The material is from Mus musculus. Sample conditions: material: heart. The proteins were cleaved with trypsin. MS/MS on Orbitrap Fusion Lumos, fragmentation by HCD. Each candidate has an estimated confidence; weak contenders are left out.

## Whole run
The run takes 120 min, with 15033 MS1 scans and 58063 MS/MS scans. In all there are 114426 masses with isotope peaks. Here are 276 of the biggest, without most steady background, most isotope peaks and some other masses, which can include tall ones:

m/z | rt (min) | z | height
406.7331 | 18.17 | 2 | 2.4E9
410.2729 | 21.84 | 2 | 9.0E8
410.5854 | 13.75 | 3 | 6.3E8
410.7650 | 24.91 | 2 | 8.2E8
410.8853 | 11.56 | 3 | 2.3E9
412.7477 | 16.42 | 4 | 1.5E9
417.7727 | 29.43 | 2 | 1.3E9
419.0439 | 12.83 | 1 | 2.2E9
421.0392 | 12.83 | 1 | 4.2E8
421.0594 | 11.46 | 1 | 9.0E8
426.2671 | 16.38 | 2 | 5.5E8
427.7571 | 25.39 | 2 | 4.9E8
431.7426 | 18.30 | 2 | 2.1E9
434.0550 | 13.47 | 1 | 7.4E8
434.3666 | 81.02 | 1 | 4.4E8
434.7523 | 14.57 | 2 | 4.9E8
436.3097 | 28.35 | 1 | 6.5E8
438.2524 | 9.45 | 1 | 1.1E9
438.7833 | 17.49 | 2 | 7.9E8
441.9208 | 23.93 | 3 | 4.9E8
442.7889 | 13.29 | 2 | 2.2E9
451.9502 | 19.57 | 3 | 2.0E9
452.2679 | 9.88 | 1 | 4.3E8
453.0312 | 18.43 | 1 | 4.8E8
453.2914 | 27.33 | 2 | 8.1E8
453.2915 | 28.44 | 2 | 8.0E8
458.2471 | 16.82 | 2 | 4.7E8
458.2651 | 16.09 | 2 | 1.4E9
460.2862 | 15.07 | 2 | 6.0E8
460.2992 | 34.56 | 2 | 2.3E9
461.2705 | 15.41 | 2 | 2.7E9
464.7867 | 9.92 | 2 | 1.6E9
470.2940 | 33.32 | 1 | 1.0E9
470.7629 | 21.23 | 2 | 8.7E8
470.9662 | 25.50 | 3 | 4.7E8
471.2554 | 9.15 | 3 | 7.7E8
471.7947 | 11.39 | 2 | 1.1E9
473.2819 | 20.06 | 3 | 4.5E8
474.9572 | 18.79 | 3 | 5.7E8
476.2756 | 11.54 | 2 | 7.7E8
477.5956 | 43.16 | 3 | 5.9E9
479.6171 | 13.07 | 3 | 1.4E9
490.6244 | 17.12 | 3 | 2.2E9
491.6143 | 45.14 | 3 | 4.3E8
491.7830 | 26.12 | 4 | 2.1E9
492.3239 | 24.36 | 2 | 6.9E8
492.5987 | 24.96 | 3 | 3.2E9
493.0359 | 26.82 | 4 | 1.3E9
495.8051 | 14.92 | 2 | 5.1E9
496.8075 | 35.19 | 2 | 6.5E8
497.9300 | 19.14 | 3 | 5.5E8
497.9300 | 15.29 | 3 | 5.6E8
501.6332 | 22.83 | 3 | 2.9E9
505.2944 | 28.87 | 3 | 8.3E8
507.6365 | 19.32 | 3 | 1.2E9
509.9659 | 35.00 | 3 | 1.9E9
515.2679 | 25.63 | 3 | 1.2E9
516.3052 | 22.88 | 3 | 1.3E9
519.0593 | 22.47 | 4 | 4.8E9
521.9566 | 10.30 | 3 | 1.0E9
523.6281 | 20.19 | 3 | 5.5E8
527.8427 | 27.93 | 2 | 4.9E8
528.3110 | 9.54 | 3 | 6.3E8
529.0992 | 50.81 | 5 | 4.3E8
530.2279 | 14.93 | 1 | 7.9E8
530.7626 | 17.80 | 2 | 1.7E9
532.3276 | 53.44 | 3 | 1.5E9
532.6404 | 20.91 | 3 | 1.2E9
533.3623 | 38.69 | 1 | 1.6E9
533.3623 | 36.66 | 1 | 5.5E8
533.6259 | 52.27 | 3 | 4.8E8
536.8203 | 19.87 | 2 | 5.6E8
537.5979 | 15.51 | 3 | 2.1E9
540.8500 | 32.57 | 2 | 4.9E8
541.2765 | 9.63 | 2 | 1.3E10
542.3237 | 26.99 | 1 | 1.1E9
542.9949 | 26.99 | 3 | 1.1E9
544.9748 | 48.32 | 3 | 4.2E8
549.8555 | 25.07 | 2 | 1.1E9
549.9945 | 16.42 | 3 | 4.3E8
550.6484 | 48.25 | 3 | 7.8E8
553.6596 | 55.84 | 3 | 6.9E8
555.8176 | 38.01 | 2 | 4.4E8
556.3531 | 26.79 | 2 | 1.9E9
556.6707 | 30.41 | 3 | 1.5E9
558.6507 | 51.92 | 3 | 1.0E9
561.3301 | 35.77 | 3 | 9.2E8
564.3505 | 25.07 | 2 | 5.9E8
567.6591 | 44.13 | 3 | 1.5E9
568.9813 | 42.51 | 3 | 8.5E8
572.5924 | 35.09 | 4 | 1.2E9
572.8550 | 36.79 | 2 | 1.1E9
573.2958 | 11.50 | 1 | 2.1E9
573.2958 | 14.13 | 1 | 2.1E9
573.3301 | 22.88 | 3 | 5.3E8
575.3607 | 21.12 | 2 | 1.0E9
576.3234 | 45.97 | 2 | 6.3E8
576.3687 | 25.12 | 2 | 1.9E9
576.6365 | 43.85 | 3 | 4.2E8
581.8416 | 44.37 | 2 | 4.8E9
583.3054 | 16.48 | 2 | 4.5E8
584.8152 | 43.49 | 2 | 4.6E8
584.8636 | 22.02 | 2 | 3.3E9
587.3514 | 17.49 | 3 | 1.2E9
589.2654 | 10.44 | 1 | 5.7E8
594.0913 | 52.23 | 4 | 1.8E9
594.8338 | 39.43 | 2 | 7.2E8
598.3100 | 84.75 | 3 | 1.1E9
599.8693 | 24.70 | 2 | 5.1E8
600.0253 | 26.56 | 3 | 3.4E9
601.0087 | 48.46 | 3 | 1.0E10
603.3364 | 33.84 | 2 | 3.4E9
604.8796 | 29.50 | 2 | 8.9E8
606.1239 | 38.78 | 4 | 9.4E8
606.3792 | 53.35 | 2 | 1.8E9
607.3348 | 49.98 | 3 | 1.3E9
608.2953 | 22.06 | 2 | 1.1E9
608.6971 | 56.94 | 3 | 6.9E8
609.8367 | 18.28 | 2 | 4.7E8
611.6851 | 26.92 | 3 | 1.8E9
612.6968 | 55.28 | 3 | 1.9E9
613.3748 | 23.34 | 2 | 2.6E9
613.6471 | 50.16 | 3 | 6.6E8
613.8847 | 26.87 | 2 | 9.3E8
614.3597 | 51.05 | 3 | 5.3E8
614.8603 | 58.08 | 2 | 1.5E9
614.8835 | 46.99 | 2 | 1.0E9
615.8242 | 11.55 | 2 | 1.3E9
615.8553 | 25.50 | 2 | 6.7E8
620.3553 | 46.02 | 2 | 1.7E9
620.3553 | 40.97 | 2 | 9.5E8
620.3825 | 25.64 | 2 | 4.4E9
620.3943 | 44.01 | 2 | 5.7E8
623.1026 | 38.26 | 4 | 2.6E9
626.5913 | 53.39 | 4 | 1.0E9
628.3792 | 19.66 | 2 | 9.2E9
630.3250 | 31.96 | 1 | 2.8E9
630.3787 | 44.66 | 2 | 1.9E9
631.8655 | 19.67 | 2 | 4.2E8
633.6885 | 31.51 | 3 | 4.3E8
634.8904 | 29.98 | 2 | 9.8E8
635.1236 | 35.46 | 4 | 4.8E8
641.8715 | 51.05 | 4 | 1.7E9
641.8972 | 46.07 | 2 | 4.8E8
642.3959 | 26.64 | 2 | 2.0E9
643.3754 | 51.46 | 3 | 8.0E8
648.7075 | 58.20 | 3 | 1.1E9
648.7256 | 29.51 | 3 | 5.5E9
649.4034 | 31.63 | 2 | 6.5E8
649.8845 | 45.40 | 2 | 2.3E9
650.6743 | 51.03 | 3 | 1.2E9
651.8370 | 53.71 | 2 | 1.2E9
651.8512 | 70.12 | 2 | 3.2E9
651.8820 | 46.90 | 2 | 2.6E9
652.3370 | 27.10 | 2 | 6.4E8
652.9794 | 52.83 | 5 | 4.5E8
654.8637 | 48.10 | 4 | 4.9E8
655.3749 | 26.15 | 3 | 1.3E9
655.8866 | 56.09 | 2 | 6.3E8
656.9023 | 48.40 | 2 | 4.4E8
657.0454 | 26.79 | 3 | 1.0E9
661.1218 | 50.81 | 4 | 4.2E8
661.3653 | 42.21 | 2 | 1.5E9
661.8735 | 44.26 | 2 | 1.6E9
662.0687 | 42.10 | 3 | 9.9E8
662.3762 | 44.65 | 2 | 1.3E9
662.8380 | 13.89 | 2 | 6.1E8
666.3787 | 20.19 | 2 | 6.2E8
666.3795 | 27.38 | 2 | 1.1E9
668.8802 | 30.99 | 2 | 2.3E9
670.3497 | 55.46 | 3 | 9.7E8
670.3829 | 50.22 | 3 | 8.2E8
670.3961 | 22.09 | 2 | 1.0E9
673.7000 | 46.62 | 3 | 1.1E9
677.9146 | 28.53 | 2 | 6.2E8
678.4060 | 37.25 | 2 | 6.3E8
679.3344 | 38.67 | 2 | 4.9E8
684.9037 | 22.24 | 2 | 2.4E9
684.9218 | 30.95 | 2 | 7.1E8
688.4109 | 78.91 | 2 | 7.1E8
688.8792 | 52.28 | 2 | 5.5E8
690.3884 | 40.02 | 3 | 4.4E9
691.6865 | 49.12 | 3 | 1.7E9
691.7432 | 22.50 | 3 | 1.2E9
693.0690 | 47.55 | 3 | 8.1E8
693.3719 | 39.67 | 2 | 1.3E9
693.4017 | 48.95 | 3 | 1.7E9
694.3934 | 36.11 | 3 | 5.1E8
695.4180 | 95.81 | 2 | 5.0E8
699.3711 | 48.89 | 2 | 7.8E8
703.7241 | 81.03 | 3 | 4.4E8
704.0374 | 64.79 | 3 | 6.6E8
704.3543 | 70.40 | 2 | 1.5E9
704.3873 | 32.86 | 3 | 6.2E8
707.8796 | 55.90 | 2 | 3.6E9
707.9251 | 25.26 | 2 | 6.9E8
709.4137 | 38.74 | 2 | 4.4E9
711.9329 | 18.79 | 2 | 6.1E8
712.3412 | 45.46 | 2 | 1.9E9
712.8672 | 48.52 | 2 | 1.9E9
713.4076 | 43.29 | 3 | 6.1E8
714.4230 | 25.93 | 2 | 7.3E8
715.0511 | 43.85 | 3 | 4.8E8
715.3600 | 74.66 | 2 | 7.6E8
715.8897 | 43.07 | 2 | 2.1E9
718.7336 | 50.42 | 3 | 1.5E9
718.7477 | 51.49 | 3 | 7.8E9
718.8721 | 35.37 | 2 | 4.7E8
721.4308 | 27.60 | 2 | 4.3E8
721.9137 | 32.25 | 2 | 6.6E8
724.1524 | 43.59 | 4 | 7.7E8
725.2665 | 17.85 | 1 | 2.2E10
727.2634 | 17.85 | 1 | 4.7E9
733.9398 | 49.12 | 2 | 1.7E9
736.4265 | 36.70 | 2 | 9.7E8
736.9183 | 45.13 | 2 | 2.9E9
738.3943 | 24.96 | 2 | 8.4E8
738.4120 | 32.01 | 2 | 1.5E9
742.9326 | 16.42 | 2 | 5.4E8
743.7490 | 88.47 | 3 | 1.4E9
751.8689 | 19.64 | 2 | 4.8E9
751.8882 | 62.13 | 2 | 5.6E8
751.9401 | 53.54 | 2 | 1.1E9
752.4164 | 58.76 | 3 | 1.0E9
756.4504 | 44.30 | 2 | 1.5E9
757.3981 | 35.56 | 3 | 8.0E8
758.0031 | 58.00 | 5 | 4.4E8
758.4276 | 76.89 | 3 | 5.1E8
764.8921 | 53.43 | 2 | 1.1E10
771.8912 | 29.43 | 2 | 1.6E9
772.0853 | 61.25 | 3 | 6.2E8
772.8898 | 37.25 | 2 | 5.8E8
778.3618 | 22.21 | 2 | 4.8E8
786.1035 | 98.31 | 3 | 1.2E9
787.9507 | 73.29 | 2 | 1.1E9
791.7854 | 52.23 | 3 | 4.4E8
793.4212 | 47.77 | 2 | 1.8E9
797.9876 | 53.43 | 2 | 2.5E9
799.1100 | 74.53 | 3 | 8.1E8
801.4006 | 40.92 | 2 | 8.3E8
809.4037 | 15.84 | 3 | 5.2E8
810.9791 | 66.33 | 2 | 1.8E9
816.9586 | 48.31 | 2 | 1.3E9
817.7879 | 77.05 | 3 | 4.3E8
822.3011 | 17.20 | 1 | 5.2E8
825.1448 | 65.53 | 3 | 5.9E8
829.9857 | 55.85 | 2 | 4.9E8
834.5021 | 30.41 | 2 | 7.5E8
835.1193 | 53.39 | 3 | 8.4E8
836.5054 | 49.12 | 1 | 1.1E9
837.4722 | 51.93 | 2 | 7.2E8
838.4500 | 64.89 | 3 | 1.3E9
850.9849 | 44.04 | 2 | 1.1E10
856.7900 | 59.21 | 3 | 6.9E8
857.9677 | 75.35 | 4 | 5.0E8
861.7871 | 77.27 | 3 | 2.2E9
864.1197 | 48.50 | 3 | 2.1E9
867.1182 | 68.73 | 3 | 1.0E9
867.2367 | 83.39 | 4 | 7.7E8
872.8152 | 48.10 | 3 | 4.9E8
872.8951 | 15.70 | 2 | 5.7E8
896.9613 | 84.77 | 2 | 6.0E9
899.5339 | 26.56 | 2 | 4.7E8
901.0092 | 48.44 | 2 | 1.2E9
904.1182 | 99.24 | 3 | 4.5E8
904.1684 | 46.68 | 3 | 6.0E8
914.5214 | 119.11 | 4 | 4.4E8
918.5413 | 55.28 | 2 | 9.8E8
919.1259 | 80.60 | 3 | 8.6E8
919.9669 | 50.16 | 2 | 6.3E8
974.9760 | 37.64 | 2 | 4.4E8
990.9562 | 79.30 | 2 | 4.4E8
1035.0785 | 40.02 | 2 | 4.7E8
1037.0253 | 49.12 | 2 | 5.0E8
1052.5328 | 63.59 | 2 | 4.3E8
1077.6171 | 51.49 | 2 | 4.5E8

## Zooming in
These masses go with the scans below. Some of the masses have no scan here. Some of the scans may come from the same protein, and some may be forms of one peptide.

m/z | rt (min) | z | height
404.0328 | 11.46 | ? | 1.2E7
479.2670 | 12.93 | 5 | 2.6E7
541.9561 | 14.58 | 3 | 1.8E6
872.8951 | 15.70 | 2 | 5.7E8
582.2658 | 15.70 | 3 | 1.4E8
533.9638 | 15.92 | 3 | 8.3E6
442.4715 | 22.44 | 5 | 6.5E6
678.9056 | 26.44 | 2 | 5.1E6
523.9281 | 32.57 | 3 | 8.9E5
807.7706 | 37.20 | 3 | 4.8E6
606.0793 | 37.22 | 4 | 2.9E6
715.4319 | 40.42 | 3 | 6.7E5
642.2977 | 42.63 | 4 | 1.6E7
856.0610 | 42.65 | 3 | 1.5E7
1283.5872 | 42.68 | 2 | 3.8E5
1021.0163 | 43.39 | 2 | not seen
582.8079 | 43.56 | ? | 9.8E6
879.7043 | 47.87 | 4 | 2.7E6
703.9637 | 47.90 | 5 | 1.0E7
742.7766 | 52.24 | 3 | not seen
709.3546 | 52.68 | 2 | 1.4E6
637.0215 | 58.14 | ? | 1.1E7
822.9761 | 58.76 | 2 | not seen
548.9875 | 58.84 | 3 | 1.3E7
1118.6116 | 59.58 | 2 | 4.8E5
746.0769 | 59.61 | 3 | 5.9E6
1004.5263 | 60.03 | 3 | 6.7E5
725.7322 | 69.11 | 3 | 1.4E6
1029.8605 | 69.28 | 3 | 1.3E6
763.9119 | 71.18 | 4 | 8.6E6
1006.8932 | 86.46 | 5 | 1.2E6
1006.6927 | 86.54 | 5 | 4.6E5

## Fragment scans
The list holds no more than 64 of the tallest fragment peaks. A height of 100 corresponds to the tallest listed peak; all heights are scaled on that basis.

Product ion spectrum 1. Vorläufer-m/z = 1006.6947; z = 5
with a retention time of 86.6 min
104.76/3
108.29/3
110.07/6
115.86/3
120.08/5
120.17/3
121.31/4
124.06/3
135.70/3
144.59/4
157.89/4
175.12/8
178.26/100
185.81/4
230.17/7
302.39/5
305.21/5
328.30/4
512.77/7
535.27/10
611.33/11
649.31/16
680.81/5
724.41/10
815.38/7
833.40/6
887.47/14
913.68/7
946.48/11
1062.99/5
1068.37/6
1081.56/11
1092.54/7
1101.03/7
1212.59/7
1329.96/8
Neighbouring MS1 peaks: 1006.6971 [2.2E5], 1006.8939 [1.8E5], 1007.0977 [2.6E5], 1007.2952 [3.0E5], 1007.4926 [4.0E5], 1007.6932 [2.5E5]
Interpretation: [TMTpro]-DDNPSLPPFERPEAEAMC[Carbamidomethyl]TSFK[TMTpro]ENPTTFMGHYLHEVAR
Probability: 90%
Peak identities: 110.07 Imm-H, 120.08 Imm-F, 175.12 y(1), 305.21 whole tag, 512.77 y(8)^2, 535.27 b(2), 611.33 y(5), 649.31 b(3), 724.41 y(6), 815.38 b(5)-18, 833.40 b(5), 887.47 y(7), 946.48 b(6), 1081.56 y(9), 1101.03 b(17)^2, 1212.59 y(10)

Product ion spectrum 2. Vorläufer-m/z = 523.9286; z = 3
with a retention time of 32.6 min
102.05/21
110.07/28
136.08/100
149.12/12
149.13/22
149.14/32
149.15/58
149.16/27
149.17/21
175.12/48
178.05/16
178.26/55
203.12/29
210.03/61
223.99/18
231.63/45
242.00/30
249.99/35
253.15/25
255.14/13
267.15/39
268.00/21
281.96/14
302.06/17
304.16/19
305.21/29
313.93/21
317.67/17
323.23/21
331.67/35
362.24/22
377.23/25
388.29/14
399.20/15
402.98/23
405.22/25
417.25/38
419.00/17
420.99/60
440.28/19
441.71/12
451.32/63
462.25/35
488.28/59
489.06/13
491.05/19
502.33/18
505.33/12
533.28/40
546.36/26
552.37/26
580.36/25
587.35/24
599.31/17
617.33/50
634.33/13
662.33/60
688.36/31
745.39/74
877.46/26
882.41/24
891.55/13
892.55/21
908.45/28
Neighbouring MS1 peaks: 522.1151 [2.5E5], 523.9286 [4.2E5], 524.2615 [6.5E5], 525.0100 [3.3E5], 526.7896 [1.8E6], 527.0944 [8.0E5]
Interpretation: no confident match

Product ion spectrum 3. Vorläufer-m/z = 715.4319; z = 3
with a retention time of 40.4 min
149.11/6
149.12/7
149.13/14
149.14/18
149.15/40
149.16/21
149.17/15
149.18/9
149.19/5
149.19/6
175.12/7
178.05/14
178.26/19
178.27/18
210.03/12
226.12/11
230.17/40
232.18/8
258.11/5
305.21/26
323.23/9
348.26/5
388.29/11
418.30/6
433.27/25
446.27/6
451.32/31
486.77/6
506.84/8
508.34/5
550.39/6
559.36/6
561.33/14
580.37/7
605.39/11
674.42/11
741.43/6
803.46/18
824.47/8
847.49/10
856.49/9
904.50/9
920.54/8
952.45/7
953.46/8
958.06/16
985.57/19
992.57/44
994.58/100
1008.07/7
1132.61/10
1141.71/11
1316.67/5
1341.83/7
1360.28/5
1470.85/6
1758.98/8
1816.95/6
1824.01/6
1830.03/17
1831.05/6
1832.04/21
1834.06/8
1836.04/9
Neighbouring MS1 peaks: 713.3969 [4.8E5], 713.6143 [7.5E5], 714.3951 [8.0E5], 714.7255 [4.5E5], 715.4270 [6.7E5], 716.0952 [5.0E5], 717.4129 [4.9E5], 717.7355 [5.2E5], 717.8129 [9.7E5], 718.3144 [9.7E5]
Interpretation: [TMTpro]-QQLETVEK[TMTpro]EK[TMTpro]
Probability: 99%
Peak identities: 305.21 whole tag, 433.27 b(1), 451.32 y(1), 506.84 y(3)^2, 561.33 b(2), 580.37 y(2), 674.42 b(3), 803.46 b(4), 847.49 b(9)^2, 904.50 b(5), 985.57 b(6)-18, 1132.61 b(7), 1141.71 y(4), 1341.83 y(6), 1470.85 y(7)

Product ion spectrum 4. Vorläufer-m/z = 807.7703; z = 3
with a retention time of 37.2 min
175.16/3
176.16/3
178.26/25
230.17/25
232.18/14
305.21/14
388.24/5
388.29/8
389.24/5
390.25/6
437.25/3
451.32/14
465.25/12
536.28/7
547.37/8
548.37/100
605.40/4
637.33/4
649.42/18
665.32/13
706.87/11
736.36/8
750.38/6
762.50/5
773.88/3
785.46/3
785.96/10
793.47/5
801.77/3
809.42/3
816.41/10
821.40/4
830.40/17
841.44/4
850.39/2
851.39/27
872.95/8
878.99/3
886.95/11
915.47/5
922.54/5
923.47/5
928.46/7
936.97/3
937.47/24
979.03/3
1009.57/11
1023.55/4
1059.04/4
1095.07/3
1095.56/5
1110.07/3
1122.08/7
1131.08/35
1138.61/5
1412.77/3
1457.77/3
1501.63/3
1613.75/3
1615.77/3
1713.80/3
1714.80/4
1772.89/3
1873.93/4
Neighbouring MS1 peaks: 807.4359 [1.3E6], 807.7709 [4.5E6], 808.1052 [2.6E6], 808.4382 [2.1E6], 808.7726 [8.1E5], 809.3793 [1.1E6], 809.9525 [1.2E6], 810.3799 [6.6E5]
Interpretation: [TMTpro]-C[Carbamidomethyl]AEADK[TMTpro]ESC[Carbamidomethyl]LTPK[TMTpro]
Probability: 99%
Peak identities: 305.21 whole tag, 437.25 a(1), 451.32 y(1), 465.25 b(1), 536.28 b(2), 548.37 y(2), 637.33 a(3), 649.42 y(3), 665.32 b(3), 706.87 b(7)^2, 736.36 b(4), 750.38 b(8)^2, 762.50 y(4), 785.96 y(8)^2, 801.77 parent-18^3, 809.42 int(K[TMTpro]ESC[Carbamidomethyl]), 821.40 b(9)-18^2, 830.40 b(9)^2, 851.39 b(5), 878.99 y(10)^2, 886.95 b(10)^2, 922.54 y(5), 928.46 b(11)-18^2, 937.47 b(11)^2, 979.03 y(12)^2, 1009.57 y(6), 1138.61 y(7), 1772.89 b(10), 1873.93 b(11)

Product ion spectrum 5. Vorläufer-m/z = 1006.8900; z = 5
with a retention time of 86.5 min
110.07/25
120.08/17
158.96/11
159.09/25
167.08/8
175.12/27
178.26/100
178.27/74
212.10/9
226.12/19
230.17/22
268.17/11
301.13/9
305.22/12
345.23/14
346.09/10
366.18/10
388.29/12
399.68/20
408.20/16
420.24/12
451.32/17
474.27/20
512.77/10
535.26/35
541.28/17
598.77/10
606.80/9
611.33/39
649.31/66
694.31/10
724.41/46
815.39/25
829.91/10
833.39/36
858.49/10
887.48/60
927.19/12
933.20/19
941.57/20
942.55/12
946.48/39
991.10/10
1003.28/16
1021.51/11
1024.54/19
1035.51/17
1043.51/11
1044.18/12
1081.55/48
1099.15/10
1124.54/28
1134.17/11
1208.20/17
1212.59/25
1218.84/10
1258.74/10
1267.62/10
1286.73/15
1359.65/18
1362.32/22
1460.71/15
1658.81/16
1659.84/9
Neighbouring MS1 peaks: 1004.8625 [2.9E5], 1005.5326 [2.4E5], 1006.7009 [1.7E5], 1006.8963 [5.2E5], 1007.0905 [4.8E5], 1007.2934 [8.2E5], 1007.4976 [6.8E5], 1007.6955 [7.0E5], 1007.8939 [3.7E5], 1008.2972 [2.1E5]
Interpretation: [TMTpro]-DDNPSLPPFERPEAEAMC[Carbamidomethyl]TSFK[TMTpro]ENPTTFMGHYLHEVAR isolated at M+1
Probability: 55%
Also possible: [TMTpro]-DDNPSLPPFERPEAEAMC[Carbamidomethyl]TSFK[TMTpro]EN[Deamidated]PTTFMGHYLHEVAR 40%
Deamidation and a 13C precursor both add about 1 Da.
Peak identities under the best match: 110.07 Imm-H, 120.08 Imm-F, 175.12 y(1), 212.10 int(NP), 301.13 int(HY), 305.22 whole tag, 345.23 y(3), 366.18 int(HEV), 420.24 b(1), 474.27 y(4), 512.77 y(8)^2, 535.26 b(2), 541.28 y(9)^2, 606.80 y(10)^2, 611.33 y(5), 649.31 b(3), 724.41 y(6), 815.39 b(5)-18, 829.91 y(14)^2, 833.39 b(5), 887.48 y(7), 946.48 b(6), 1003.28 parent-17^5, 1024.54 y(8), 1035.51 b(16)^2, 1081.55 y(9), 1124.54 b(24)^3, 1212.59 y(10), 1359.65 y(11), 1460.71 y(12), 1658.81 y(14)

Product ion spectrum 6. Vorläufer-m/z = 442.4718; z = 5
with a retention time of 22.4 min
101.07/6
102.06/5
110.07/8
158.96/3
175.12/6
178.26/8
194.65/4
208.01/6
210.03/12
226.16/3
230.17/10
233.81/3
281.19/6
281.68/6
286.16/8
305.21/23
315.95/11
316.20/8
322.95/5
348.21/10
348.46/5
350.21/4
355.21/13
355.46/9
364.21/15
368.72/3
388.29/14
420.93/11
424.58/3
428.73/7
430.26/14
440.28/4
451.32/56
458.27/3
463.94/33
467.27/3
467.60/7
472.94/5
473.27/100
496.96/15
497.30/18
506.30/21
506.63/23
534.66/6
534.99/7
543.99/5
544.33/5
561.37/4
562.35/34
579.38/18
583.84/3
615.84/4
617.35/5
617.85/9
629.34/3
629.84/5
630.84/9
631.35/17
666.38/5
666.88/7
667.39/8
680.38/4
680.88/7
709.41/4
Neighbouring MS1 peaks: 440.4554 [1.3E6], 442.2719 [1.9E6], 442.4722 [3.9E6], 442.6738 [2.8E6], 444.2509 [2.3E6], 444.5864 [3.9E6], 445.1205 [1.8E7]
Interpretation: [TMTpro]-REHEK[TMTpro]EVLQK[TMTpro]
Probability: 98%
Peak identities: 101.07 Imm-Q, 102.06 Imm-E, 110.07 Imm-H, 226.16 y(1)^2, 281.68 y(2)-17^2, 286.16 b(4)^3, 305.21 whole tag, 355.21 b(3)-18^2, 364.21 b(3)^2, 428.73 b(4)^2, 430.26 b(5)^3, 451.32 y(1), 473.27 b(6)^3, 506.30 b(7)^3, 506.63 b(7)^3 M+1, 543.99 b(8)^3, 544.33 b(8)^3 M+1, 561.37 y(2)-18, 562.35 int(EK[TMTpro]), 579.38 y(2), 709.41 b(6)^2

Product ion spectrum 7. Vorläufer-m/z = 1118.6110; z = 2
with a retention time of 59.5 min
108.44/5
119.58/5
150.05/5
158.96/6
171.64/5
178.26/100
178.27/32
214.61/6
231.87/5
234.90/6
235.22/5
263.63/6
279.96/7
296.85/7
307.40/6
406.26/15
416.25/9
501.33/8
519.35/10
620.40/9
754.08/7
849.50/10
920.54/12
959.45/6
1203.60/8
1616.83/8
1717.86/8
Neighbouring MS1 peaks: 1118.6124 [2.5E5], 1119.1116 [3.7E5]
Interpretation: [TMTpro]-TLTGTAALTVQSQEENLR
Probability: 90%
Peak identities: 406.26 b(1), 501.33 b(2)-18, 519.35 b(2), 620.40 b(3), 849.50 b(6), 920.54 b(7), 1203.60 y(10), 1616.83 y(15), 1717.86 y(16)

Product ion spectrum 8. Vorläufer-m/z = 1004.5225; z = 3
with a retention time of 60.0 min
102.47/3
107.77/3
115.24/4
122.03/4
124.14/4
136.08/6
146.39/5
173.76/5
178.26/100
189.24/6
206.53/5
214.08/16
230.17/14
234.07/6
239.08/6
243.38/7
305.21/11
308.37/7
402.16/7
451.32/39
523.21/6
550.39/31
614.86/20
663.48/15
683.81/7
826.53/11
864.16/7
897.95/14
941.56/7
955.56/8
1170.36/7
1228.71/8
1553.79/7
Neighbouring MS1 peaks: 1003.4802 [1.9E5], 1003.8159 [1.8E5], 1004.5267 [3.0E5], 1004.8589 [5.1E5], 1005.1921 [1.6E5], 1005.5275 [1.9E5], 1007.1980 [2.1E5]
Interpretation: [TMTpro]-K[TMTpro]VYNDGYDDDNYDYIVK[TMTpro]
Probability: 90%
Peak identities: 136.08 Imm-Y, 305.21 whole tag, 451.32 y(1), 550.39 y(2), 614.86 b(5)^2, 663.48 y(3), 826.53 y(4), 941.56 y(5), 1228.71 b(5)

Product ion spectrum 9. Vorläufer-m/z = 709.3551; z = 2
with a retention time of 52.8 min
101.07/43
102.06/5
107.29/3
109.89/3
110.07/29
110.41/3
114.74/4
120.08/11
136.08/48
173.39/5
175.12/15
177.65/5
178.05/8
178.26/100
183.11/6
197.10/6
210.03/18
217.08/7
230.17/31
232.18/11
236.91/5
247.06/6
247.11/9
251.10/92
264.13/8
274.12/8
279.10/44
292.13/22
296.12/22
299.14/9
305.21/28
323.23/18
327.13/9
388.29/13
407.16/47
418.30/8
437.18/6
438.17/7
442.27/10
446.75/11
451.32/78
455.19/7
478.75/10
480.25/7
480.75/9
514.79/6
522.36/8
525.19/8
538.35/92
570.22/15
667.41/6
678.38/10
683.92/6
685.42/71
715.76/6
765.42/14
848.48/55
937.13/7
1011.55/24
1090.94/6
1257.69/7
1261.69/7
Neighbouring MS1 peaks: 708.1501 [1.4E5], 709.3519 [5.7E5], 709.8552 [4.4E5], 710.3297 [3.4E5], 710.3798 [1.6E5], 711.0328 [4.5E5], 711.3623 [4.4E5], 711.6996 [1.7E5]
Interpretation: DYQYYFSK[TMTpro]
Probability: 99%
Peak identities: 101.07 Imm-Q, 120.08 Imm-F, 136.08 Imm-Y, 251.10 a(2), 264.13 int(YQ-28), 279.10 b(2), 292.13 int(YQ), 299.14 int(YY-28), 305.21 whole tag, 327.13 int(YY), 407.16 b(3), 451.32 y(1), 455.19 int(YQY), 538.35 y(2), 570.22 b(4), 667.41 y(3)-18, 685.42 y(3), 848.48 y(4), 1011.55 y(5)

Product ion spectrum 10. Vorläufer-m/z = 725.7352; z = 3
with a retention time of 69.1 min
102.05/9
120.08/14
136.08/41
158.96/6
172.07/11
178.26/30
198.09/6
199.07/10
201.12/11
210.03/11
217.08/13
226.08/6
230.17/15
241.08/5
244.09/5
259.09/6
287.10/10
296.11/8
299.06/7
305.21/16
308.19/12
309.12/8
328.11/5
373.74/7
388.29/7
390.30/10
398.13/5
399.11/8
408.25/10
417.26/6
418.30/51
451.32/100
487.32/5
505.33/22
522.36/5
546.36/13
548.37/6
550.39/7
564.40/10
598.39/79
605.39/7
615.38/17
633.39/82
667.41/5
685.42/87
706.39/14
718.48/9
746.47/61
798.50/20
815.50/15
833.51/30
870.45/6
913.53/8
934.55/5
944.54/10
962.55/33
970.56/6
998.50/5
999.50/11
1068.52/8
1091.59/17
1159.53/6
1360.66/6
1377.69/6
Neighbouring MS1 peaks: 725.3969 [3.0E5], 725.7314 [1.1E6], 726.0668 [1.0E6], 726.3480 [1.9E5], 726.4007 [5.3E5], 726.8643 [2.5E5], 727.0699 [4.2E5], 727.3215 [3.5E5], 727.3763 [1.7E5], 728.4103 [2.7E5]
Interpretation: [TMTpro]-ISQLSEENGDLSFK[TMTpro]
Probability: 99%
Peak identities: 102.05 Imm-E, 120.08 Imm-F, 172.07 int(NG), 199.07 int(SE-18), 201.12 int(LS), 217.08 int(SE), 226.08 int(EN-18), 241.08 int(EE-18), 244.09 int(EN), 259.09 int(EE), 287.10 int(NGD), 305.21 whole tag, 390.30 a(1), 418.30 b(1), 451.32 y(1), 487.32 b(2)-18, 505.33 b(2), 598.39 y(2), 605.39 a(3), 615.38 b(3)-18, 633.39 b(3), 667.41 y(3)-18, 685.42 y(3), 718.48 a(4), 746.47 b(4), 798.50 y(4), 815.50 b(5)-18, 833.51 b(5), 913.53 y(5), 934.55 a(6), 944.54 b(6)-18, 962.55 b(6), 970.56 y(6), 1091.59 b(7), 1360.66 b(10)-17, 1377.69 b(10)

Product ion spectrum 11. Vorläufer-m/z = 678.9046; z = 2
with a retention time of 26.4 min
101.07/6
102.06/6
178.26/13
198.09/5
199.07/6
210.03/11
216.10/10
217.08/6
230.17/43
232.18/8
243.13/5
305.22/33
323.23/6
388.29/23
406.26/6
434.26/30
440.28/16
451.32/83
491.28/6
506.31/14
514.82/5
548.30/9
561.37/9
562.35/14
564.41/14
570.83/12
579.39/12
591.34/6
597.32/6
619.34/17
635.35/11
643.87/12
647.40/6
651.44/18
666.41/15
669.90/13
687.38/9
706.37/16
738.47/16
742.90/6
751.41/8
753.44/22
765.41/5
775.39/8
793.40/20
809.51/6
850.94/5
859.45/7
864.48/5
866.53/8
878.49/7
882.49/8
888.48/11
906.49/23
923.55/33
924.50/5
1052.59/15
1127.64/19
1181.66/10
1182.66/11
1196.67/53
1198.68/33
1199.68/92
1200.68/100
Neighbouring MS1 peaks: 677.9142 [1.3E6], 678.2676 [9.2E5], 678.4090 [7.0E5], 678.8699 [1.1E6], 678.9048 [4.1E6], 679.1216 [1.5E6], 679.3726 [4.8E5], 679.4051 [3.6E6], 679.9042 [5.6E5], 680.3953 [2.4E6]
Interpretation: [TMTpro]-EGGASSLK[TMTpro]
Probability: 99%
Peak identities: 102.06 Imm-E, 198.09 int(GAS-18), 216.10 int(GAS), 305.22 whole tag, 406.26 a(1), 434.26 b(1), 451.32 y(1), 491.28 b(2), 548.30 b(3), 564.41 y(2), 591.34 a(4), 619.34 b(4), 651.44 y(3), 669.90 parent-18^2, 706.37 b(5), 738.47 y(4), 765.41 a(6), 775.39 b(6)-18, 793.40 b(6), 809.51 y(5), 866.53 y(6), 878.49 a(7), 888.48 b(7)-18, 906.49 b(7), 923.55 y(7)

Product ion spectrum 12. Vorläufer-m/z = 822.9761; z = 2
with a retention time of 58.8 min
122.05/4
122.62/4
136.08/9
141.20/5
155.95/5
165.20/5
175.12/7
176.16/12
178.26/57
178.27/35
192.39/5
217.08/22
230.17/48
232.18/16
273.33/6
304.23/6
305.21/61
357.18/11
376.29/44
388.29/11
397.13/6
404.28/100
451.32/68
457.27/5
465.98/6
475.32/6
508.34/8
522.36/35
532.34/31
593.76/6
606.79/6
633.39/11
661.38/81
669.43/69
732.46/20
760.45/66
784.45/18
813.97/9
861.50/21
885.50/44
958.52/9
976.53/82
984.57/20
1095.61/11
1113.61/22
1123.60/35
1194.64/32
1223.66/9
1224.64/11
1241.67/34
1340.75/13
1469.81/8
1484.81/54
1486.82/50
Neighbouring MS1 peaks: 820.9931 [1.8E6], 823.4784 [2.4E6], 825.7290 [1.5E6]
Interpretation: [TMTpro]-VQEVTDFAK[TMTpro]
Probability: 99%
Peak identities: 217.08 int(TD), 305.21 whole tag, 357.18 int(QEV), 376.29 a(1), 404.28 b(1), 451.32 y(1), 522.36 y(2), 532.34 b(2), 633.39 a(3), 661.38 b(3), 669.43 y(3), 732.46 a(4), 760.45 b(4), 784.45 y(4), 813.97 parent-18^2, 861.50 b(5), 885.50 y(5), 958.52 b(6)-18, 976.53 b(6), 984.57 y(6), 1095.61 y(7)-18, 1113.61 y(7), 1123.60 b(7), 1194.64 b(8), 1223.66 y(8)-18, 1224.64 y(8)-17, 1241.67 y(8)

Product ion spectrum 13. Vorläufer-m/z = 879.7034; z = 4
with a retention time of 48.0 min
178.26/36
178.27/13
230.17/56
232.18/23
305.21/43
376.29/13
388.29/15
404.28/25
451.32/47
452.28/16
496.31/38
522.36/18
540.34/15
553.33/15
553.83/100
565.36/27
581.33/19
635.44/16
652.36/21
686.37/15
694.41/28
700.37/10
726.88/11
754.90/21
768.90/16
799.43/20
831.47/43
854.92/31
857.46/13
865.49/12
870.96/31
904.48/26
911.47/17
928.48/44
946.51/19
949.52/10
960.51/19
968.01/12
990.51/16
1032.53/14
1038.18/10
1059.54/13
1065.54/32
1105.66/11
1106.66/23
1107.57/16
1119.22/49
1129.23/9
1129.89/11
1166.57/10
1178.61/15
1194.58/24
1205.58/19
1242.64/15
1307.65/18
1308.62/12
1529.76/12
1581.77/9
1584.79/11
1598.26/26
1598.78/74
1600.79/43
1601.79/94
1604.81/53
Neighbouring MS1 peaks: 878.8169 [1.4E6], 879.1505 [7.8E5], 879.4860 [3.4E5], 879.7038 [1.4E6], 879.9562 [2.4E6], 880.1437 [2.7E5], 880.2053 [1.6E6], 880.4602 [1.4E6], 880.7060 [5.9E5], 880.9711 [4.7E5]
Interpretation: [TMTpro]-VNK[TMTpro]EC[Carbamidomethyl]C[Carbamidomethyl]HGDLLEC[Carbamidomethyl]ADDRAELAK[TMTpro]
Probability: 99%
Peak identities: 305.21 whole tag, 376.29 a(1), 404.28 b(1), 451.32 y(1), 496.31 y(6)^2, 522.36 y(2), 540.34 b(4)^2, 553.83 y(7)^2, 635.44 y(3), 700.37 b(6)^2, 726.88 y(10)^2, 768.90 b(7)^2, 854.92 b(9)^2, 904.48 y(13)^2, 911.47 b(10)^2, 968.01 b(11)^2, 990.51 y(15)^2, 1032.53 b(12)^2, 1038.18 y(21)^3, 1205.58 b(15)^2

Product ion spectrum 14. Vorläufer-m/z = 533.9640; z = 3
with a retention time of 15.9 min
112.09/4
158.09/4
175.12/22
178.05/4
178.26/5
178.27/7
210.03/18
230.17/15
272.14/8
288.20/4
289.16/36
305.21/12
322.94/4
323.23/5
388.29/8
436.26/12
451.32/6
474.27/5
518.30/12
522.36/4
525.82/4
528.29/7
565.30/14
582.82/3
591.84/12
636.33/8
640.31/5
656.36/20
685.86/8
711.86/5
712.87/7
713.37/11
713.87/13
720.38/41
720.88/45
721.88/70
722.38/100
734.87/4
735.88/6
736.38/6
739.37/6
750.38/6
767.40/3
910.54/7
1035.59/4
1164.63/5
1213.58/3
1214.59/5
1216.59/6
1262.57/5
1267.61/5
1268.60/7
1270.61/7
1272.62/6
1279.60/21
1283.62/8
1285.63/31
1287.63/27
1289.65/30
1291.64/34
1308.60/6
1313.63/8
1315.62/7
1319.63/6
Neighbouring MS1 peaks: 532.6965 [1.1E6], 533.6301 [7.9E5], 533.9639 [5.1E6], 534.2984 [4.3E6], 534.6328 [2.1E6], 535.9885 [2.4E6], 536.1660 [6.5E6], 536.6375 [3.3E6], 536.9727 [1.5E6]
Interpretation: [TMTpro]-MEANK[TMTpro]ENR
Probability: 99%
Peak identities: 112.09 Imm-R-17, 158.09 y(1)-17, 175.12 y(1), 272.14 y(2)-17, 289.16 y(2), 305.21 whole tag, 436.26 b(1), 474.27 y(5)-17^2, 518.30 y(6)^2, 528.29 parent-17^3, 565.30 b(2), 582.82 y(7)^2, 591.84 b(5)^2, 636.33 b(3), 656.36 b(6)^2, 722.38 a(4), 750.38 b(4), 1035.59 y(6), 1164.63 y(7)

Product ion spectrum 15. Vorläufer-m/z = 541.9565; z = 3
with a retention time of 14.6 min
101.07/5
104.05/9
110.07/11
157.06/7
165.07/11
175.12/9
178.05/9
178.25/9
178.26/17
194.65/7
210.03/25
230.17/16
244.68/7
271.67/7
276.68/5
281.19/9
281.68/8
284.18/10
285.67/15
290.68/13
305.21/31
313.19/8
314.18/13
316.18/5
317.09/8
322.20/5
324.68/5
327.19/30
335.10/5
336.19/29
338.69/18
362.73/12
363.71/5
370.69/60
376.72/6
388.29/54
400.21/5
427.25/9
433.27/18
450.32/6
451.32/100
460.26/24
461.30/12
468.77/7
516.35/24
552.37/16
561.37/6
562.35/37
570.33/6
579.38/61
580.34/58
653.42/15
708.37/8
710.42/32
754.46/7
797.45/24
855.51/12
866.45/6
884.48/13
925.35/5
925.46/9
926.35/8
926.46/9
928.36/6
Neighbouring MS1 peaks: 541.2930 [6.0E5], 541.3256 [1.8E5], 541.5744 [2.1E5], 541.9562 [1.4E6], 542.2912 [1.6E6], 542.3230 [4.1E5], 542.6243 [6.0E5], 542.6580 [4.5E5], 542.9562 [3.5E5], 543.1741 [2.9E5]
Interpretation: M[Oxidation]K[TMTpro]C[Carbamidomethyl]SSMQK[TMTpro]
Probability: 99%
Peak identities: 101.07 Imm-Q, 104.05 Imm-M, 281.68 y(2)-17^2, 290.68 b(2)^2, 305.21 whole tag, 317.09 int(C[Carbamidomethyl]SS-18), 335.10 int(C[Carbamidomethyl]SS), 370.69 b(3)^2, 451.32 y(1), 516.35 b(2)-64, 561.37 y(2)-18, 562.35 y(2)-17, 579.38 y(2), 580.34 b(2), 710.42 y(3), 797.45 y(4), 884.48 y(5)

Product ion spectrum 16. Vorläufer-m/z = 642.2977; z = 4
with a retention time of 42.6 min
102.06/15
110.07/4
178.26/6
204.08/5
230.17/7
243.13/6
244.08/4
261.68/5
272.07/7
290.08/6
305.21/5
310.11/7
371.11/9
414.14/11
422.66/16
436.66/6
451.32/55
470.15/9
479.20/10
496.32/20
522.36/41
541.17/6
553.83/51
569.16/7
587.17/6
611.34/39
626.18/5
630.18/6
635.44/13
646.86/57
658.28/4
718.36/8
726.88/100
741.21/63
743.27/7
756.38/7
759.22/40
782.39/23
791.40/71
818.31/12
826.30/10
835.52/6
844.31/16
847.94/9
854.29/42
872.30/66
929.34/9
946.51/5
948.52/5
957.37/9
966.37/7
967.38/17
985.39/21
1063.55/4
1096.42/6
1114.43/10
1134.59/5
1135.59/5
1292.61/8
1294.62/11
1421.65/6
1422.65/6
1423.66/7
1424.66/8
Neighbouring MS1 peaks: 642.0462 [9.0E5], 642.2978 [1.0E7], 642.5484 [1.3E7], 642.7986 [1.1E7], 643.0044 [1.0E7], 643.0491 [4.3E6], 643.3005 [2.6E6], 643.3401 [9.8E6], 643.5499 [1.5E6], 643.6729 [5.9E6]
Against scan 13, this peptide measures about 949.62 Da lighter. Recurring here: scan 13's y(1), y(2), y(3), y(6)^2, y(7)^2 and y(10)^2. Moved by the same mass, divided by the ion's charge: scan 13's b(10)^2 to 436.66 (b(7)^2 here).
Interpretation: EC[Carbamidomethyl]C[Carbamidomethyl]HGDLLEC[Carbamidomethyl]ADDRAELAK[TMTpro]
Probability: 99%
Peak identities: 102.06 a(1), 110.07 Imm-H, 243.13 int(LE), 261.68 y(2)^2, 272.07 b(2)-18, 290.08 b(2), 305.21 whole tag, 310.11 int(HGD), 371.11 b(6)-18^2, 436.66 b(7)^2, 451.32 y(1), 470.15 int(C[Carbamidomethyl]HGD), 496.32 y(6)^2, 522.36 y(2), 553.83 y(7)^2, 569.16 b(4)-18, 587.17 b(4), 611.34 y(8)^2, 626.18 b(5)-18, 635.44 y(3), 646.86 y(9)^2, 718.36 y(10)-17^2, 726.88 y(10)^2, 741.21 b(6)-18, 759.22 b(6), 782.39 y(11)-18^2, 791.40 y(11)^2, 835.52 y(5), 844.31 a(7), 847.94 y(12)^2, 854.29 b(7)-18, 872.30 b(7), 957.37 b(16)-18^2, 966.37 b(16)^2, 967.38 b(8)-18, 985.39 b(8), 1096.42 b(9)-18, 1114.43 b(9)

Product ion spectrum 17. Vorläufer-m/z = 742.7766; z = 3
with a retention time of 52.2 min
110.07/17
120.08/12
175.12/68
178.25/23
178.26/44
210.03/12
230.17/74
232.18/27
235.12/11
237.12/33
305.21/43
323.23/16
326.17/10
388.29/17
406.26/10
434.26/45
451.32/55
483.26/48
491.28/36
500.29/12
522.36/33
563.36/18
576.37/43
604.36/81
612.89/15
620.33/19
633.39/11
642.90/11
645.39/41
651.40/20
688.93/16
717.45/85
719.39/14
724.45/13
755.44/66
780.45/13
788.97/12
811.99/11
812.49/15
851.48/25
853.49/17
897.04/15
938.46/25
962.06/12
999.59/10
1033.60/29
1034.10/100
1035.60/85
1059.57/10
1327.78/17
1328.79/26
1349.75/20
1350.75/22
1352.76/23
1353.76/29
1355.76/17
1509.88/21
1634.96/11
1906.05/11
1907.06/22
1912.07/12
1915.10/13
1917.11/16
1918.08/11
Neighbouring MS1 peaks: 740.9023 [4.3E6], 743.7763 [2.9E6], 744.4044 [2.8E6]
Interpretation: [TMTpro]-EGILPEK[TMTpro]AEEAK[TMTpro]
Probability: 99%
Peak identities: 305.21 whole tag, 406.26 a(1), 434.26 b(1), 451.32 y(1), 491.28 b(2), 522.36 y(2), 576.37 a(3), 604.36 b(3), 633.39 y(3)-18, 651.40 y(3), 717.45 b(4), 755.44 y(8)^2, 780.45 y(4), 811.99 y(9)^2, 812.49 y(9)^2 M+1, 851.48 y(5), 897.04 y(11)^2, 1509.88 y(8)

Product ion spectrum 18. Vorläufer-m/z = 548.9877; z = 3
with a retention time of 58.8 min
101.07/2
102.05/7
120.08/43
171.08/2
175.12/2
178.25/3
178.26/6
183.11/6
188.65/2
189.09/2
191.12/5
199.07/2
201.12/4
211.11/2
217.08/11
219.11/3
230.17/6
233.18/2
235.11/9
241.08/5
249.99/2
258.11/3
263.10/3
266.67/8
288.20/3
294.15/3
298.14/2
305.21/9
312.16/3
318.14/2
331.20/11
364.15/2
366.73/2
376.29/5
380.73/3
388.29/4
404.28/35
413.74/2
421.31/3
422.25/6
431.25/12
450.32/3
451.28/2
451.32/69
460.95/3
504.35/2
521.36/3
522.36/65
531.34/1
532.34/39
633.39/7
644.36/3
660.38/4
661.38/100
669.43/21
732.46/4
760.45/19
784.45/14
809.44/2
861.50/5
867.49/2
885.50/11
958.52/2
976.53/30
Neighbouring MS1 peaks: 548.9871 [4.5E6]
Same neutral mass as scan 12, at another charge and at about the same time. Recurring here: that scan's b(4), b(5), b(6), y(1), y(2), y(3), y(4) and y(5).
Interpretation: [TMTpro]-VQEVTDFAK[TMTpro]
Probability: 99%
Peak identities: 101.07 Imm-Q, 102.05 Imm-E, 120.08 Imm-F, 183.11 int(VT-18), 189.09 int(TD-28), 191.12 int(FA-28), 199.07 int(TD-18), 201.12 int(VT), 217.08 int(TD), 219.11 int(FA), 235.11 int(DF-28), 258.11 int(QE), 263.10 int(DF), 305.21 whole tag, 364.15 int(TDF), 376.29 a(1), 404.28 b(1), 451.32 y(1), 504.35 a(2), 522.36 y(2), 532.34 b(2), 633.39 a(3), 644.36 b(3)-17, 661.38 b(3), 669.43 y(3), 732.46 a(4), 760.45 b(4), 784.45 y(4), 861.50 b(5), 867.49 y(5)-18, 885.50 y(5), 958.52 b(6)-18, 976.53 b(6)

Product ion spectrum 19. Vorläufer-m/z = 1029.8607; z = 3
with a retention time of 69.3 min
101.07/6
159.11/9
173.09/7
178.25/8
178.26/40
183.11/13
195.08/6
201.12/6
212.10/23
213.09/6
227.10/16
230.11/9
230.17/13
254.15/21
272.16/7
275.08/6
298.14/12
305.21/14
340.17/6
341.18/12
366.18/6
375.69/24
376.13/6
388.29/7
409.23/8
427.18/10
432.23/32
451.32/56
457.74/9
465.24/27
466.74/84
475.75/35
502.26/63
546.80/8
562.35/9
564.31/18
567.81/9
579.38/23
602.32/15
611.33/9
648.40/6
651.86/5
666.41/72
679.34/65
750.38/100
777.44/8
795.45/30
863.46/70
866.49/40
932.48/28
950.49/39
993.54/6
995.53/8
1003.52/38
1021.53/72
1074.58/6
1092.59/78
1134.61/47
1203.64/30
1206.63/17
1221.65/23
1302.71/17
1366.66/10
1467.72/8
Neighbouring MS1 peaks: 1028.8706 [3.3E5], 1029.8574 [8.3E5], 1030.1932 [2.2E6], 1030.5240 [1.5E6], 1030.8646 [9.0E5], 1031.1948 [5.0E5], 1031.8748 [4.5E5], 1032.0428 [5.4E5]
Interpretation: [TMTpro]-C[Carbamidomethyl]VDALSAISVQTATC[Carbamidomethyl]NPEAESQK[TMTpro]
Probability: 99%
Peak identities: 101.07 Imm-Q, 173.09 int(TA), 183.11 int(LS-18), 201.12 int(LS), 212.10 int(NP), 227.10 int(PE), 230.11 int(QT), 254.15 int(ALS-18), 272.16 int(ALS), 275.08 int(C[Carbamidomethyl]N), 298.14 int(PEA), 305.21 whole tag, 376.13 int(TC[Carbamidomethyl]N), 427.18 int(PEAE), 451.32 y(1), 465.24 b(1), 546.80 y(7)^2, 562.35 y(2)-17, 564.31 b(2), 579.38 y(2), 648.40 y(3)-18, 666.41 y(3), 679.34 b(3), 750.38 b(4), 777.44 y(4)-18, 795.45 y(4), 863.46 b(5), 866.49 y(5), 932.48 b(6)-18, 950.49 b(6), 993.54 a(7), 995.53 y(6), 1003.52 b(7)-18, 1021.53 b(7), 1074.58 y(7)-18, 1092.59 y(7), 1134.61 b(8), 1203.64 b(9)-18, 1206.63 y(8), 1221.65 b(9), 1302.71 b(10)-18, 1366.66 y(9), 1467.72 y(10)

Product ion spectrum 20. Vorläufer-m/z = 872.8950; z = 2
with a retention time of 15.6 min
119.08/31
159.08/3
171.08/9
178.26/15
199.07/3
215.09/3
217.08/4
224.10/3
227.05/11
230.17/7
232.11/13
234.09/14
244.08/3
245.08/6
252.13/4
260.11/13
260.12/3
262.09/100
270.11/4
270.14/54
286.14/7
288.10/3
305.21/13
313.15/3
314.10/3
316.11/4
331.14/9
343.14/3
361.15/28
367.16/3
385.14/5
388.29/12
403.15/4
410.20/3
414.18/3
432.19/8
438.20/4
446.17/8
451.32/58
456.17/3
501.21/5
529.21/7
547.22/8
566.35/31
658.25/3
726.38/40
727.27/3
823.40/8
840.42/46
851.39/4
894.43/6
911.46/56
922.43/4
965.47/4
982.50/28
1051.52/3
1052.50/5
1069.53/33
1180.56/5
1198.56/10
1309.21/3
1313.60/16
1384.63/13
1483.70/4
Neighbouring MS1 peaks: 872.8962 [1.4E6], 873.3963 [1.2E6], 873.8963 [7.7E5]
Interpretation: TC[Carbamidomethyl]VADESAANC[Carbamidomethyl]DK[TMTpro]
Probability: 99%
Peak identities: 159.08 int(SA), 199.07 int(ES-18), 217.08 int(ES), 232.11 int(C[Carbamidomethyl]V-28), 234.09 a(2), 244.08 b(2)-18, 245.08 int(DE), 260.11 int(C[Carbamidomethyl]V), 262.09 b(2), 286.14 int(VAD), 305.21 whole tag, 316.11 int(ADE), 331.14 int(C[Carbamidomethyl]VA), 343.14 b(3)-18, 361.15 b(3), 403.15 int(ADES), 414.18 b(4)-18, 432.19 b(4), 446.17 int(C[Carbamidomethyl]VAD), 451.32 y(1), 529.21 b(5)-18, 547.22 b(5), 566.35 y(2), 658.25 b(6)-18, 726.38 y(3), 823.40 y(4)-17, 840.42 y(4), 894.43 y(5)-17, 911.46 y(5), 965.47 y(6)-17, 982.50 y(6), 1051.52 y(7)-18, 1052.50 y(7)-17, 1069.53 y(7), 1180.56 y(8)-18, 1198.56 y(8), 1313.60 y(9), 1384.63 y(10), 1483.70 y(11)

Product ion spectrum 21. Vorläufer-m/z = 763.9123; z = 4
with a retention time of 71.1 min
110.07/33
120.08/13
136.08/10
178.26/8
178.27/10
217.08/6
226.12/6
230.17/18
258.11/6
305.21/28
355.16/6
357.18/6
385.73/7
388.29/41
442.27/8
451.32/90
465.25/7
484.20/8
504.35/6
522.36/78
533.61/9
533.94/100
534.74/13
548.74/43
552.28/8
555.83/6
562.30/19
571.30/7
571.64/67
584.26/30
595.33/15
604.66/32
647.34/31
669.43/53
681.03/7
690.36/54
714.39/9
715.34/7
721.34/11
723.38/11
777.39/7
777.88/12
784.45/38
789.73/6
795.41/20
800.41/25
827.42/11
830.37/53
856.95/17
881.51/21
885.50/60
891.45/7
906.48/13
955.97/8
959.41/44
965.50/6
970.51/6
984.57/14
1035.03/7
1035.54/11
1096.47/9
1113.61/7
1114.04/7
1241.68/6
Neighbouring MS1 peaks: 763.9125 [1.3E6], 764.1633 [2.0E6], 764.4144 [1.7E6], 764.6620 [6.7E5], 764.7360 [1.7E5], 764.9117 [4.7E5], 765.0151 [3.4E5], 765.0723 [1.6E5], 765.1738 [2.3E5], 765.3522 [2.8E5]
Against scan 18, the neutral mass is about 1407.68 Da heavier. The peaks in common include that scan's y(1), y(2), y(3), y(4) and y(5).
Interpretation: [TMTpro]-C[Carbamidomethyl]SYDEHAK[TMTpro]LVQEVTDFAK[TMTpro]
Probability: 99%
Peak identities: 110.07 Imm-H, 120.08 Imm-F, 136.08 Imm-Y, 217.08 int(TD), 258.11 int(QE), 305.21 whole tag, 357.18 int(VQE), 451.32 y(1), 465.25 b(1), 504.35 y(2)-18, 522.36 y(2), 533.94 b(8)^3, 548.74 b(6)^2, 552.28 b(2), 571.64 b(9)^3, 584.26 b(7)^2, 604.66 b(10)^3, 647.34 b(11)^3, 669.43 y(3), 690.36 b(12)^3, 715.34 b(3), 723.38 b(13)^3, 784.45 y(4), 795.41 b(15)^3, 800.41 b(8)^2, 830.37 b(4), 856.95 b(9)^2, 885.50 y(5), 906.48 b(10)^2, 959.41 b(5), 970.51 b(11)^2, 984.57 y(6), 1035.03 b(12)^2, 1035.54 b(12)^2 M+1, 1096.47 b(6), 1113.61 y(7), 1241.68 y(8)

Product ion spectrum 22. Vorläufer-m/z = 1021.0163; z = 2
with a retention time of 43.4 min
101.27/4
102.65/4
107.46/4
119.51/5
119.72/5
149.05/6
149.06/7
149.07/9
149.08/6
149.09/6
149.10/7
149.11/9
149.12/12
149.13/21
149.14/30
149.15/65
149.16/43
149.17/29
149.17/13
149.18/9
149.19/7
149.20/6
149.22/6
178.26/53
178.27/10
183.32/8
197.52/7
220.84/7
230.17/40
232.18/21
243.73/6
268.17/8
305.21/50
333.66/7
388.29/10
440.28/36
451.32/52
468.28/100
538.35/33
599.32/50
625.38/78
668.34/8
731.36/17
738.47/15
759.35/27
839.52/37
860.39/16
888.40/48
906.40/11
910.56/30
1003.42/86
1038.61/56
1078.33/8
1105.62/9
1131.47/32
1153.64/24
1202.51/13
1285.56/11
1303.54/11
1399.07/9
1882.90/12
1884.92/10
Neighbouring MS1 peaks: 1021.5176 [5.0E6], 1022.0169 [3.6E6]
Interpretation: [TMTpro]-YMC[Carbamidomethyl]EN[Deamidated]QATISSK[TMTpro]
Probability: 99%
Peak identities: 305.21 whole tag, 440.28 a(1), 451.32 y(1), 468.28 b(1), 538.35 y(2), 599.32 b(2), 625.38 y(3), 731.36 a(3), 738.47 y(4), 759.35 b(3), 839.52 y(5), 860.39 a(4), 888.40 b(4), 910.56 y(6), 1003.42 b(5), 1038.61 y(7), 1131.47 b(6), 1153.64 y(8), 1202.51 b(7), 1285.56 b(8)-18

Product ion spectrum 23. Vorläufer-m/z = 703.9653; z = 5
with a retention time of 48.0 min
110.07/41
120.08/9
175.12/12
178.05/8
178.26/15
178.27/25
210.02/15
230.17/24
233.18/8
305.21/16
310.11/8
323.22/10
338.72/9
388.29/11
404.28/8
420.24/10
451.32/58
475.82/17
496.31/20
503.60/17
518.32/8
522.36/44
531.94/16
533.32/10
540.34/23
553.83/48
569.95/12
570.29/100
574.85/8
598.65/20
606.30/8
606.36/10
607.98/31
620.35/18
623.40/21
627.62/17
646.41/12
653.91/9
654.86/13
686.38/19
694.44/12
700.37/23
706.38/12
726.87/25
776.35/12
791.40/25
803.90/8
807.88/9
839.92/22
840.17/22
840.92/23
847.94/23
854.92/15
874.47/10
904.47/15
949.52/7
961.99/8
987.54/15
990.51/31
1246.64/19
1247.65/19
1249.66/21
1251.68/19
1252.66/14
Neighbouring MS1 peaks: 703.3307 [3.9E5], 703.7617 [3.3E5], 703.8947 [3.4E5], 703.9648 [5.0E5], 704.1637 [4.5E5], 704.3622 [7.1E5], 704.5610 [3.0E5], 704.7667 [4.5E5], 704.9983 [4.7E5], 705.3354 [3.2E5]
The same neutral mass as scan 13, at another charge and at about the same time. Shared peaks include that scan's b(9)^2, y(1), y(2), y(6)^2, y(7)^2, y(10)^2, y(13)^2 and y(15)^2.
Interpretation: [TMTpro]-VNK[TMTpro]EC[Carbamidomethyl]C[Carbamidomethyl]HGDLLEC[Carbamidomethyl]ADDRAELAK[TMTpro]
Probability: 99%
Peak identities: 110.07 Imm-H, 305.21 whole tag, 310.11 int(HGD), 404.28 b(1), 451.32 y(1), 475.82 b(3)^2, 496.31 y(6)^2, 518.32 b(2), 522.36 y(2), 531.94 b(8)^3, 540.34 b(4)^2, 553.83 y(7)^2, 570.29 b(9)^3, 607.98 b(10)^3, 620.35 b(5)^2, 700.37 b(6)^2, 726.87 y(10)^2, 791.40 y(11)^2, 847.94 y(12)^2, 854.92 b(9)^2, 904.47 y(13)^2, 961.99 y(14)^2, 990.51 y(15)^2

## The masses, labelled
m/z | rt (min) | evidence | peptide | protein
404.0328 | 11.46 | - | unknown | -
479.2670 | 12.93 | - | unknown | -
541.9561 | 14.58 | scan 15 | M[Oxidation]K[TMTpro]C[Carbamidomethyl]SSMQK[TMTpro] | Alb
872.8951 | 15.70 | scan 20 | TC[Carbamidomethyl]VADESAANC[Carbamidomethyl]DK[TMTpro] | Alb
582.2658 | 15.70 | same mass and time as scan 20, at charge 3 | TC[Carbamidomethyl]VADESAANC[Carbamidomethyl]DK[TMTpro] | Alb
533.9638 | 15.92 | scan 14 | [TMTpro]-MEANK[TMTpro]ENR | Stmn1
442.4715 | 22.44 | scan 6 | [TMTpro]-REHEK[TMTpro]EVLQK[TMTpro] | Stmn1
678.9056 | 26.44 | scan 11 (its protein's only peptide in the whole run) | [TMTpro]-EGGASSLK[TMTpro] | Irf3 (rests on one peptide)
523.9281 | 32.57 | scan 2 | unknown | -
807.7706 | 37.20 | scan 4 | [TMTpro]-C[Carbamidomethyl]AEADK[TMTpro]ESC[Carbamidomethyl]LTPK[TMTpro] | Alb
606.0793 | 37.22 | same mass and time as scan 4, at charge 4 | [TMTpro]-C[Carbamidomethyl]AEADK[TMTpro]ESC[Carbamidomethyl]LTPK[TMTpro] | Alb
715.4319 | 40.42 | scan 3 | [TMTpro]-QQLETVEK[TMTpro]EK[TMTpro] | Numa1
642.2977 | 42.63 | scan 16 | EC[Carbamidomethyl]C[Carbamidomethyl]HGDLLEC[Carbamidomethyl]ADDRAELAK[TMTpro] | Alb
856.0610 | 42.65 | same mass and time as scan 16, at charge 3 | EC[Carbamidomethyl]C[Carbamidomethyl]HGDLLEC[Carbamidomethyl]ADDRAELAK[TMTpro] | Alb
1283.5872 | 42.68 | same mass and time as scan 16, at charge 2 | EC[Carbamidomethyl]C[Carbamidomethyl]HGDLLEC[Carbamidomethyl]ADDRAELAK[TMTpro] | Alb
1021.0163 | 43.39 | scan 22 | [TMTpro]-YMC[Carbamidomethyl]EN[Deamidated]QATISSK[TMTpro] | Alb
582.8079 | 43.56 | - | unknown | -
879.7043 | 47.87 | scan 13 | [TMTpro]-VNK[TMTpro]EC[Carbamidomethyl]C[Carbamidomethyl]HGDLLEC[Carbamidomethyl]ADDRAELAK[TMTpro] | Alb
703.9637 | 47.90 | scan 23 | [TMTpro]-VNK[TMTpro]EC[Carbamidomethyl]C[Carbamidomethyl]HGDLLEC[Carbamidomethyl]ADDRAELAK[TMTpro] | Alb
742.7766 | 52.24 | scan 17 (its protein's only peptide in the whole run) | [TMTpro]-EGILPEK[TMTpro]AEEAK[TMTpro] | Ensa (rests on one peptide)
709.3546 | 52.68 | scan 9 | DYQYYFSK[TMTpro] | Mrc1
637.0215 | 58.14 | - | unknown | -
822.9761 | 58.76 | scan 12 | [TMTpro]-VQEVTDFAK[TMTpro] | Alb
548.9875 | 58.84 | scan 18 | [TMTpro]-VQEVTDFAK[TMTpro] | Alb
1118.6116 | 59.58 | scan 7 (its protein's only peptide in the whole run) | [TMTpro]-TLTGTAALTVQSQEENLR | Lta4h (rests on one peptide)
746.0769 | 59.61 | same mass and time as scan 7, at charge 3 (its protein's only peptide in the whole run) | [TMTpro]-TLTGTAALTVQSQEENLR | Lta4h (rests on one peptide)
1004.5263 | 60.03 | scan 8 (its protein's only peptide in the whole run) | [TMTpro]-K[TMTpro]VYNDGYDDDNYDYIVK[TMTpro] | Dyrk1a (rests on one peptide)
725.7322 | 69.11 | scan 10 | [TMTpro]-ISQLSEENGDLSFK[TMTpro] | Numa1
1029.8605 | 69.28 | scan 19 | [TMTpro]-C[Carbamidomethyl]VDALSAISVQTATC[Carbamidomethyl]NPEAESQK[TMTpro] | Mrc1
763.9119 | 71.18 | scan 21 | [TMTpro]-C[Carbamidomethyl]SYDEHAK[TMTpro]LVQEVTDFAK[TMTpro] | Alb
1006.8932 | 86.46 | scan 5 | [TMTpro]-DDNPSLPPFERPEAEAMC[Carbamidomethyl]TSFK[TMTpro]ENPTTFMGHYLHEVAR isolated at M+1 (uncertain) | Alb
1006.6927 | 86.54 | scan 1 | [TMTpro]-DDNPSLPPFERPEAEAMC[Carbamidomethyl]TSFK[TMTpro]ENPTTFMGHYLHEVAR | Alb

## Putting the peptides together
- Scans 1, 4, 5, 12, 13, 15, 16, 18, 20, 21, 22 and 23: 9 peptides of Albumin (Alb, P07724). These scans cover residues 58-88, 131-168, 193-205, 222-229 and 265-298 of its 608 residues.
- Scans 3 and 10: 2 peptides of Nuclear mitotic apparatus protein 1 (Numa1, E9Q7G0). These scans cover residues 311-324 and 598-607 of its 2094 residues.
- Scans 6 and 14: 2 peptides of Stathmin (Stmn1, P54227). These scans cover residues 76-85 and 105-112 of its 149 residues.
- Scans 9 and 19: 2 peptides of Macrophage mannose receptor 1 (Mrc1, Q61830). These scans cover residues 35-57 and 809-816 of its 1456 residues.